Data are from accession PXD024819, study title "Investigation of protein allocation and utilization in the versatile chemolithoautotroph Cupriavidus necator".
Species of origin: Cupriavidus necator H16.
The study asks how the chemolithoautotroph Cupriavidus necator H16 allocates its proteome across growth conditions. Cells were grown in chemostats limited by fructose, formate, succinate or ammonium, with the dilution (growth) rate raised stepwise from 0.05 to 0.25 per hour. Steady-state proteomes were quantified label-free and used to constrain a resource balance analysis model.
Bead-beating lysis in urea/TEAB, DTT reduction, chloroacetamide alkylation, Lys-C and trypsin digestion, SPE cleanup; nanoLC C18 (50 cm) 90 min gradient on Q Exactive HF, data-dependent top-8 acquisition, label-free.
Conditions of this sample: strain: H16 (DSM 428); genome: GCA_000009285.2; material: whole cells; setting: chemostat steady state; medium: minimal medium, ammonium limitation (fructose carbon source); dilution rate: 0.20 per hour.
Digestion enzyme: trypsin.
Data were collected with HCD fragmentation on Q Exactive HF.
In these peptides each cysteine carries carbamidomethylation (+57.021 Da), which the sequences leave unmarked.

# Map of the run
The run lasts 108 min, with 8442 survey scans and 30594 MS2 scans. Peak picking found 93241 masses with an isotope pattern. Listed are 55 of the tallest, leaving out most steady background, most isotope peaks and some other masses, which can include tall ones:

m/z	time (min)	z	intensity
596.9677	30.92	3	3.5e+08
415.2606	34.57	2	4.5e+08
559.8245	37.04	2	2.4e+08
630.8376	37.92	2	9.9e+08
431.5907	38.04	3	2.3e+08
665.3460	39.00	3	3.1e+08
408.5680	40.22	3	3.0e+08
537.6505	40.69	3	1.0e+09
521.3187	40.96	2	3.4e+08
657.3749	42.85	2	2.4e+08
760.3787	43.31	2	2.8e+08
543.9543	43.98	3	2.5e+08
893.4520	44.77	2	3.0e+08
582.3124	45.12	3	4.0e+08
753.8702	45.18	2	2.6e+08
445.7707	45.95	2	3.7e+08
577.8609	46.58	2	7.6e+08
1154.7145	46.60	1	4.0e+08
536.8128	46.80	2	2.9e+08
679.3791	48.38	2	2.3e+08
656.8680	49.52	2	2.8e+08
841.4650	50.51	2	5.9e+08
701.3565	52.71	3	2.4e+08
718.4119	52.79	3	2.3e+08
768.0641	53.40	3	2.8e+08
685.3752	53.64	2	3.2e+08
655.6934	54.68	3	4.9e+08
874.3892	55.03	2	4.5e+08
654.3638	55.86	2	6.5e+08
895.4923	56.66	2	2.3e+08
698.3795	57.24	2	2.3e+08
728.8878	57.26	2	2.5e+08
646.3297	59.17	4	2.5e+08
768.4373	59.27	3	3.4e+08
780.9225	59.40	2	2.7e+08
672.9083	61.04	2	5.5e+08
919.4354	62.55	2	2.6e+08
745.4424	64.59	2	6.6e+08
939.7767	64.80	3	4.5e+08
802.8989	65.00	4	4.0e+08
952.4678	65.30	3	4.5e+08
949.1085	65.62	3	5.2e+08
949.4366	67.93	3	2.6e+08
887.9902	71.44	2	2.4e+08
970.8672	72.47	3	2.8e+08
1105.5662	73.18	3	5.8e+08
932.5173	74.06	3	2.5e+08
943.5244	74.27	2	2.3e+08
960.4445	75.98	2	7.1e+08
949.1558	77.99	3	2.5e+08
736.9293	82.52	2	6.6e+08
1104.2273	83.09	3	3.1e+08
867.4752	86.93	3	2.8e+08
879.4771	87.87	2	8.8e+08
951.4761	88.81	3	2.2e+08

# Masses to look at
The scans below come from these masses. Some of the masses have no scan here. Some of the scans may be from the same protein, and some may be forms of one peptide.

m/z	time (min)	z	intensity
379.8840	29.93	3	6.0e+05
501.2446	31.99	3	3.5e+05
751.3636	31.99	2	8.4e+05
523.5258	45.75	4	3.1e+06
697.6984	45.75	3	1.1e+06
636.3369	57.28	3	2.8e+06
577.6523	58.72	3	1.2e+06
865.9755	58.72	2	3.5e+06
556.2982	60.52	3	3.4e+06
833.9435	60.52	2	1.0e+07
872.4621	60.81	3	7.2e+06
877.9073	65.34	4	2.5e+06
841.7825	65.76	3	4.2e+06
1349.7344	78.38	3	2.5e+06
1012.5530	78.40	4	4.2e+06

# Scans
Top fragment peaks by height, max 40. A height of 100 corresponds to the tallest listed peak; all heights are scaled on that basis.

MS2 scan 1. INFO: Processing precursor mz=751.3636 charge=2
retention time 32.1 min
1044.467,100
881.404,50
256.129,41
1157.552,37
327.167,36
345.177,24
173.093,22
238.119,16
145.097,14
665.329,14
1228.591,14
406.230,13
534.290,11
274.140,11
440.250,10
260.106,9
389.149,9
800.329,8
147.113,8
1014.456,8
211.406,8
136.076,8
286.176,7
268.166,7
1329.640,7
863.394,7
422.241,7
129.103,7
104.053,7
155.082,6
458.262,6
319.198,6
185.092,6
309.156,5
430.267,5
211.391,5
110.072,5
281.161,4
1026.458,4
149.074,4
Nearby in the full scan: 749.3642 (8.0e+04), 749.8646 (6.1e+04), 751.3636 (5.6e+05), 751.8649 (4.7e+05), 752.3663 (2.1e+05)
Best hit: ATTALYESMQSTAK
Posterior probability: 99%
Source protein: Phasin (phaP2, Q7WXD2)
Ions assigned: {"104.053": "Imm-M", "129.103": "y1-18", "136.076": "Imm-Y", "145.097": "a2", "147.113": "y1", "155.082": "b2-18", "173.093": "b2", "256.129": "b3-18", "260.106": "internal MQ", "268.166": "internal TAL-18", "274.140": "b3", "286.176": "internal TAL", "319.198": "y3", "327.167": "b4-18", "345.177": "b4", "406.230": "y4", "430.267": "a5", "440.250": "b5-18", "458.262": "b5", "534.290": "y5", "665.329": "y6", "863.394": "y8-18", "881.404": "y8", "1026.458": "y9-18", "1044.467": "y9", "1157.552": "y10", "1228.591": "y11", "1329.640": "y12"}

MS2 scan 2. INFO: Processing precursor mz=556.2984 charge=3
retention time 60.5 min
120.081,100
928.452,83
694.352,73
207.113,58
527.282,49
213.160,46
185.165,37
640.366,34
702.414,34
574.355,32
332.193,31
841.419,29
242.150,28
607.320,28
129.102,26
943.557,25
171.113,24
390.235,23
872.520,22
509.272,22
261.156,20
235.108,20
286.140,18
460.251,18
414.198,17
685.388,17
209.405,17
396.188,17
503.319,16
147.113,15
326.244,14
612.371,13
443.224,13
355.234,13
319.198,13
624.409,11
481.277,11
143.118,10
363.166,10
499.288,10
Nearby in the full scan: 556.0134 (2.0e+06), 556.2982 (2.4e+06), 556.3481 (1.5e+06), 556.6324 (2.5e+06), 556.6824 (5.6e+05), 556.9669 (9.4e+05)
Best hit: IGALGDLVSFSFQANK
Posterior probability: 99%
Source protein: DegT/DnrJ/EryC1/StrS aminotransferase family protein (H16_B1639, Q0K0Q0)
Ions assigned: {"120.081": "Imm-F", "129.102": "y1-18", "143.118": "a2", "147.113": "y1", "171.113": "b2", "185.165": "internal LV-28", "207.113": "internal SF-28", "213.160": "internal LV", "235.108": "internal SF", "242.150": "b3", "261.156": "y2", "286.140": "internal LGD", "332.193": "y3", "355.234": "b4", "363.166": "internal SFQ", "443.224": "y4-17", "460.251": "y4", "499.288": "a6", "509.272": "b6-18", "527.282": "b6", "607.320": "y5", "612.371": "a7", "640.366": "b7", "694.352": "y6", "841.419": "y7", "928.452": "y8"}

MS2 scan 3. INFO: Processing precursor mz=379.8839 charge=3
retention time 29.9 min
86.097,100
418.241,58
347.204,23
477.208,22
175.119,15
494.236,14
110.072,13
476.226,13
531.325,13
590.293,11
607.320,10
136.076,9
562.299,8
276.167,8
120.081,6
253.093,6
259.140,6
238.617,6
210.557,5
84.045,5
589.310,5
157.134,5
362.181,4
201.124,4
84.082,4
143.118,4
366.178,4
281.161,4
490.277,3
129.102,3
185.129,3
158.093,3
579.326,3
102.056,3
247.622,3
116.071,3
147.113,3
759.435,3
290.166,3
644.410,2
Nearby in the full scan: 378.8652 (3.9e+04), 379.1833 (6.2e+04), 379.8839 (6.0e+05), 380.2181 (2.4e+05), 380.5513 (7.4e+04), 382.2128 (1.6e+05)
Best hit: QLHDILAATR
Posterior probability: 99%
Source protein: Phasin (phaP2, Q7WXD2)
Ions assigned: {"84.045": "Imm-Q-17", "86.097": "Imm-L/I", "110.072": "Imm-H", "157.134": "internal LA-28", "158.093": "y1-17", "175.119": "y1", "185.129": "internal LA", "238.617": "b4-18^2", "247.622": "b4^2", "253.093": "internal HD", "259.140": "y2-17", "276.167": "y2", "347.204": "y3", "362.181": "b3-17", "366.178": "internal LHD", "418.241": "y4", "476.226": "b4-18", "477.208": "b4-17", "494.236": "b4", "531.325": "y5", "579.326": "a5", "589.310": "b5-18", "590.293": "b5-17", "607.320": "b5", "644.410": "y6", "759.435": "y7"}

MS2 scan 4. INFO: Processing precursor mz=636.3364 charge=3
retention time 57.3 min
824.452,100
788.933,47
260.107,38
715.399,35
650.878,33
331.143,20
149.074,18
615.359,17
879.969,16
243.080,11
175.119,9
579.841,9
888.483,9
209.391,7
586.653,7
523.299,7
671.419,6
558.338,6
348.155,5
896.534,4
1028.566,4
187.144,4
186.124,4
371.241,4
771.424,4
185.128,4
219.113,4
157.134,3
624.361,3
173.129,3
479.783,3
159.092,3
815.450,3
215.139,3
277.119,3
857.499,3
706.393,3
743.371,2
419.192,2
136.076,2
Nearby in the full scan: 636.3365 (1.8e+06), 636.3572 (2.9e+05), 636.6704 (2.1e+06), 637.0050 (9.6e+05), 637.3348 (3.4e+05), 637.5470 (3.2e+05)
Best hit: MQAFEAALSGLFGGRPVR
Posterior probability: 99%
Source protein: DegT/DnrJ/EryC1/StrS aminotransferase family protein (H16_B1639, Q0K0Q0)
Ions assigned: {"157.134": "internal AL-28", "175.119": "y1", "185.128": "internal AL", "186.124": "y3^2", "219.113": "internal AF", "243.080": "b2-17", "260.107": "b2", "277.119": "internal FE", "331.143": "b3", "348.155": "internal AFE", "371.241": "y3", "419.192": "internal AFEA", "479.783": "y9^2", "523.299": "y10^2", "579.841": "y11^2", "615.359": "y12^2", "624.361": "y6-17", "650.878": "y13^2", "706.393": "y14-18^2", "715.399": "y14^2", "771.424": "y7-17", "788.933": "y15^2", "815.450": "y16-18^2", "824.452": "y16^2", "879.969": "y17-17^2", "888.483": "y17^2", "1028.566": "y10-17"}

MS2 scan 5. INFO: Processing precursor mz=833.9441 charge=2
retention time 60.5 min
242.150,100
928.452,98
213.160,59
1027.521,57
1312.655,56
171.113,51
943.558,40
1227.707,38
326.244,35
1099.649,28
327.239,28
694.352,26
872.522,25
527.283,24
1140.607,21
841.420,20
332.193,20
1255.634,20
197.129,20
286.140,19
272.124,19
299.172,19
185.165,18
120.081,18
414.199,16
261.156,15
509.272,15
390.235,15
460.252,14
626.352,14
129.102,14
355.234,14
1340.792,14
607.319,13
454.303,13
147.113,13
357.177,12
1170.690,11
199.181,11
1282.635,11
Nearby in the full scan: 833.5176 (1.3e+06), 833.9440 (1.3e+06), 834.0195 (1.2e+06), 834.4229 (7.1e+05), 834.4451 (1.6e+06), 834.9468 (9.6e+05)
The same neutral mass as scan 2, at another charge and at about the same time. The peaks in common include scan 2's y1, y2, y3, y4, y5, y6, y7 and y8.
Best hit: IGALGDLVSFSFQANK
Posterior probability: 99%
Source protein: DegT/DnrJ/EryC1/StrS aminotransferase family protein (H16_B1639, Q0K0Q0)
Ions assigned: {"120.081": "Imm-F", "129.102": "y1-18", "147.113": "y1", "171.113": "b2", "185.165": "internal LV-28", "213.160": "internal LV", "242.150": "b3", "261.156": "y2", "286.140": "internal LGD", "299.172": "internal GALG", "327.239": "a4", "332.193": "y3", "355.234": "b4", "357.177": "internal ALGD", "460.252": "y4", "509.272": "b6-18", "527.283": "b6", "607.319": "y5", "694.352": "y6", "841.420": "y7", "928.452": "y8", "1027.521": "y9", "1140.607": "y10", "1255.634": "y11", "1312.655": "y12"}

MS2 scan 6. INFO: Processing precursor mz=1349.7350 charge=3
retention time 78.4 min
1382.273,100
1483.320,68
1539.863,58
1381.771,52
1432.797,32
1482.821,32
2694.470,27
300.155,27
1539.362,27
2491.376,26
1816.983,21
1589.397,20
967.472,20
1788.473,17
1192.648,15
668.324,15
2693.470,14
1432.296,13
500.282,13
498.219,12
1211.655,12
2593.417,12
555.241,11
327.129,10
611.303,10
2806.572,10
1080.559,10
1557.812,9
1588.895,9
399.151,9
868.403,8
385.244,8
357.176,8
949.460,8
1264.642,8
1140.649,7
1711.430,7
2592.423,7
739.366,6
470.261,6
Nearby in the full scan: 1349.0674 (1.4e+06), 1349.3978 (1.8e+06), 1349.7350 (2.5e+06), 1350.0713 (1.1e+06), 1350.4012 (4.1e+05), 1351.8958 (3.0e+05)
Best hit: IADIGPGDEVITTPVTWVATANVVLAVGARPVFVDIDPR as its M+3 isotope
Posterior probability: 25%
Close rivals: IADIGPGDEVITTPITWVATANVVLGVGARPVFVDIDPR as its M+3 isotope (prob. 25%); IADIGPGDEVITTPVTWVATAN(+0.98)VVLAVGARPVFVDIDPR as its M+2 isotope (prob. 5%)
Source protein: DegT/DnrJ/EryC1/StrS aminotransferase family protein (H16_B1639, Q0K0Q0), if the peptide is right
Ions assigned (first sequence): {"300.155": "b3", "327.129": "internal GPGD", "357.176": "internal ADIG", "399.151": "internal PGDE", "470.261": "b5", "498.219": "internal PGDEV", "500.282": "y4", "611.303": "internal PGDEVI", "739.366": "b8", "868.403": "b9", "949.460": "b10-18", "967.472": "b10", "1080.559": "b11", "1264.642": "b13-18", "1381.771": "y26^2", "1382.273": "y26^2 iso1", "1432.296": "y27^2", "1432.797": "y27^2 iso1", "1482.821": "y28^2", "1483.320": "y28^2 iso1", "1539.362": "y29^2", "1539.863": "y29^2 iso1", "1588.895": "y30^2", "1589.397": "y30^2 iso1"}

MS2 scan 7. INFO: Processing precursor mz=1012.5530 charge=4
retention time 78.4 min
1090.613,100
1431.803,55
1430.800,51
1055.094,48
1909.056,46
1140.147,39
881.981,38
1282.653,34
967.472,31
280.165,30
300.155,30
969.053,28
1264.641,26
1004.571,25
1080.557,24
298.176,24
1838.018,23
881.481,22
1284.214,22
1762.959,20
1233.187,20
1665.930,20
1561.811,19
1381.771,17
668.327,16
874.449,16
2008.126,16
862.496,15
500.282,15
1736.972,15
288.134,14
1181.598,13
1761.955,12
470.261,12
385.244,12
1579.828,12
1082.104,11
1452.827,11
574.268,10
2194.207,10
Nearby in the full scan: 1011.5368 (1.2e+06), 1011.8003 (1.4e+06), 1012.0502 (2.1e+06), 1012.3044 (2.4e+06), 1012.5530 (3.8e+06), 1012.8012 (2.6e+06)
Best hit: IADIGPGDEVITTPVTWVATANVVLAVGARPVFVDIDPR as its M+3 isotope
Posterior probability: 90%
Source protein: DegT/DnrJ/EryC1/StrS aminotransferase family protein (H16_B1639, Q0K0Q0)
Ions assigned: {"280.165": "internal TPV-18", "288.134": "internal TW", "298.176": "internal TPV", "300.155": "b3", "470.261": "b5", "500.282": "y4", "862.496": "y16^2", "967.472": "b10", "969.053": "y18^2", "1004.571": "y19^2", "1055.094": "y20^2", "1080.557": "b11", "1082.104": "y21-17^2", "1090.613": "y21^2", "1140.147": "y22^2", "1181.598": "b12", "1233.187": "y23^2", "1264.641": "b13-18", "1282.653": "b13", "1381.771": "y26^2", "1561.811": "b16-18", "1579.828": "b16", "2008.126": "y19"}

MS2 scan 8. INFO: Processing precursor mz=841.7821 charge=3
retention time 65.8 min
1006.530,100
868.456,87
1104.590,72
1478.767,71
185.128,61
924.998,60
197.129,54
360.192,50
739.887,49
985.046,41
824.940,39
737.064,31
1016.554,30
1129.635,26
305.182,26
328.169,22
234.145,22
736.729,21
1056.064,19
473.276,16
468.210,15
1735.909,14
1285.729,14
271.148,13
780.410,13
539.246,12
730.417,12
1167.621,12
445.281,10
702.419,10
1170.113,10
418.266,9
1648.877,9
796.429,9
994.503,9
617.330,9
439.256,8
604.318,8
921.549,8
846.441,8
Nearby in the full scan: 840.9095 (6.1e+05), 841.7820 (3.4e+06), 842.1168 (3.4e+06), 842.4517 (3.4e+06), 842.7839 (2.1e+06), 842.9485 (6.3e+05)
Best hit: AIMPVYLSGLPVDMDRLYAIASK
Posterior probability: 99%
Source protein: DegT/DnrJ/EryC1/StrS aminotransferase family protein (H16_B1639, Q0K0Q0)
Ions assigned: {"185.128": "b2", "197.129": "internal PV", "234.145": "y2", "305.182": "y3", "328.169": "internal MPV", "360.192": "internal PVY", "418.266": "y4", "473.276": "internal PVYL", "617.330": "internal PVYLSG", "736.729": "y20^3", "737.064": "y20^3 iso1", "739.887": "y13^2", "780.410": "y21^3", "796.429": "y14^2", "824.940": "y15^2", "868.456": "y16^2", "921.549": "y8", "924.998": "y17^2", "1006.530": "y18^2", "1056.064": "y19^2", "1104.590": "y20^2", "1167.621": "y10", "1170.113": "y21^2", "1478.767": "y13", "1648.877": "y15", "1735.909": "y16"}

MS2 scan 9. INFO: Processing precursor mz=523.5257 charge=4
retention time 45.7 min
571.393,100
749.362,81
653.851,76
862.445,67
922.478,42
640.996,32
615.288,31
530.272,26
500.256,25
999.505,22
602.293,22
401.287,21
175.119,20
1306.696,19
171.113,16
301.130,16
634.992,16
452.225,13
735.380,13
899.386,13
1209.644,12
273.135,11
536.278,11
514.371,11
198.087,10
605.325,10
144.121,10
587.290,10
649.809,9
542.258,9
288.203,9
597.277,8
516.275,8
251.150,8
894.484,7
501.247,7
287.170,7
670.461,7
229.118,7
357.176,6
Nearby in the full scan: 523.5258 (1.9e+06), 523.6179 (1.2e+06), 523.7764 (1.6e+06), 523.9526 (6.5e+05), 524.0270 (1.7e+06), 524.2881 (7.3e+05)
Best hit: GIGTGVHYPPIHLFTYYR
Posterior probability: 99%
Source protein: DegT/DnrJ/EryC1/StrS aminotransferase family protein (H16_B1639, Q0K0Q0)
Ions assigned: {"171.113": "b2", "175.119": "y1", "251.150": "internal IH", "273.135": "internal HY-28", "301.130": "internal HY", "500.256": "y7^2", "501.247": "y3", "536.278": "y12^3", "602.293": "y4", "605.325": "y9^2", "640.996": "y16^3", "653.851": "y10^2", "735.380": "y11^2", "749.362": "y5", "862.445": "y6", "999.505": "y7", "1209.644": "y9", "1306.696": "y10"}

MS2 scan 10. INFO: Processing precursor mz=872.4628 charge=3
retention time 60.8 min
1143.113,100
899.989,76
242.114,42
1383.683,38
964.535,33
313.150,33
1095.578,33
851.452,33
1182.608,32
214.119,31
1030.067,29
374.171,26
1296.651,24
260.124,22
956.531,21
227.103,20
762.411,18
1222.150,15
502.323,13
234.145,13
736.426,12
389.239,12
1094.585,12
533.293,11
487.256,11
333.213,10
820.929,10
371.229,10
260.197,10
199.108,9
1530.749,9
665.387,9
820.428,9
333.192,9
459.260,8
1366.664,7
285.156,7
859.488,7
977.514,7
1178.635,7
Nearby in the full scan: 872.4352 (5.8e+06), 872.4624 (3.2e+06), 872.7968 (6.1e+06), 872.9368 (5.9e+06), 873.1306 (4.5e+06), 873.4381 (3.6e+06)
Best hit: TASAPEFLPFVRPDIDAAAIAEVSK
Posterior probability: 99%
Source protein: DegT/DnrJ/EryC1/StrS aminotransferase family protein (H16_B1639, Q0K0Q0)
Ions assigned: {"199.108": "internal PE-28", "227.103": "internal PE", "234.145": "y2", "242.114": "b3-18", "260.124": "b3", "313.150": "b4-18", "333.213": "y3", "374.171": "internal PEF", "487.256": "internal PEFL", "533.293": "y5", "859.488": "y9", "899.989": "y17^2", "956.531": "y18^2", "1030.067": "y19^2", "1094.585": "y20^2", "1143.113": "y21^2", "1178.635": "y22^2", "1182.608": "b23-18^2", "1222.150": "y23^2"}
Likely co-fragmented peptide: GGVFSNSMIDAYIELK, 2+, precursor 872.43. Ions: b3 214.119, y2 260.197, y3 389.239, y4 502.323, y5 665.387, y6 736.426, y7 851.452, y8 964.535, y9 1095.578, y11 1296.651, y12 1383.683, y13 1530.749

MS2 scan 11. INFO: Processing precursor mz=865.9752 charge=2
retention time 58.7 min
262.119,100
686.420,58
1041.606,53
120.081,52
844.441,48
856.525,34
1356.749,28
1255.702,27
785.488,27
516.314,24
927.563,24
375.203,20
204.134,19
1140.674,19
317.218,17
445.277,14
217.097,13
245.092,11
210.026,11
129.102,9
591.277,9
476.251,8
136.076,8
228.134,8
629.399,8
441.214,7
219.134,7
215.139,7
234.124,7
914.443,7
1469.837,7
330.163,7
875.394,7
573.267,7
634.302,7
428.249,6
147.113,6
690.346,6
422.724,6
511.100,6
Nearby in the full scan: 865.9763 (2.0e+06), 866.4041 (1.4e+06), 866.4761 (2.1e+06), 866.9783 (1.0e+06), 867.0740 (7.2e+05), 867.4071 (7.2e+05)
Best hit: FNLTDVNAAVGLAQLGK
Posterior probability: 99%
Source protein: DegT/DnrJ/EryC1/StrS aminotransferase family protein (H16_B1639, Q0K0Q0)
Ions assigned: {"120.081": "Imm-F", "129.102": "y1-18", "147.113": "y1", "204.134": "y2", "215.139": "internal LT", "228.134": "internal NL", "234.124": "a2", "245.092": "b2-17", "262.119": "b2", "317.218": "y3", "330.163": "internal LTD", "375.203": "b3", "428.249": "y4-17", "445.277": "y4", "476.251": "b4", "516.314": "y5", "573.267": "b5-18", "591.277": "b5", "629.399": "y6", "686.420": "y7", "690.346": "b6", "785.488": "y8", "856.525": "y9", "927.563": "y10", "1041.606": "y11", "1140.674": "y12", "1255.702": "y13", "1356.749": "y14", "1469.837": "y15"}

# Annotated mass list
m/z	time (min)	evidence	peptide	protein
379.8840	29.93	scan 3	QLHDILAATR	phaP2
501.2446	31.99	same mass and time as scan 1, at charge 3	ATTALYESMQSTAK	phaP2
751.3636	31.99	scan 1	ATTALYESMQSTAK	phaP2
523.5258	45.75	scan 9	GIGTGVHYPPIHLFTYYR	DegT/DnrJ/EryC1/StrS aminotransferase family protein (Q0K0Q0)
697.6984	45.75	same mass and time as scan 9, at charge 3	GIGTGVHYPPIHLFTYYR	DegT/DnrJ/EryC1/StrS aminotransferase family protein (Q0K0Q0)
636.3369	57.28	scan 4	MQAFEAALSGLFGGRPVR	DegT/DnrJ/EryC1/StrS aminotransferase family protein (Q0K0Q0)
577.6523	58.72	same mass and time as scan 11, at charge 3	FNLTDVNAAVGLAQLGK	DegT/DnrJ/EryC1/StrS aminotransferase family protein (Q0K0Q0)
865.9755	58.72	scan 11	FNLTDVNAAVGLAQLGK	DegT/DnrJ/EryC1/StrS aminotransferase family protein (Q0K0Q0)
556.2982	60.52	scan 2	IGALGDLVSFSFQANK	DegT/DnrJ/EryC1/StrS aminotransferase family protein (Q0K0Q0)
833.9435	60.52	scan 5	IGALGDLVSFSFQANK	DegT/DnrJ/EryC1/StrS aminotransferase family protein (Q0K0Q0)
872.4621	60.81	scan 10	TASAPEFLPFVRPDIDAAAIAEVSK	DegT/DnrJ/EryC1/StrS aminotransferase family protein (Q0K0Q0)
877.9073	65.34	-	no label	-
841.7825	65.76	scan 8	AIMPVYLSGLPVDMDRLYAIASK	DegT/DnrJ/EryC1/StrS aminotransferase family protein (Q0K0Q0)
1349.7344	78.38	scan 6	IADIGPGDEVITTPVTWVATANVVLAVGARPVFVDIDPR as its M+3 isotope (only a guess)	DegT/DnrJ/EryC1/StrS aminotransferase family protein (Q0K0Q0), if the peptide is right
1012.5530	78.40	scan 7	IADIGPGDEVITTPVTWVATANVVLAVGARPVFVDIDPR as its M+3 isotope	DegT/DnrJ/EryC1/StrS aminotransferase family protein (Q0K0Q0)

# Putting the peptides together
- Scans 1 and 3: 2 peptides of Phasin (phaP2, Q7WXD2). These scans cover residues 86-95 and 141-154 of its 188 residues.
- Scans 2, 4, 5, 7, 8, 9, 10 and 11: 7 peptides of DegT/DnrJ/EryC1/StrS aminotransferase family protein (H16_B1639, Q0K0Q0). These scans cover residues 2-26, 39-56, 71-109, 128-150, 172-187, 233-249 and 324-341 of its 390 residues. Scan 6 may belong here too.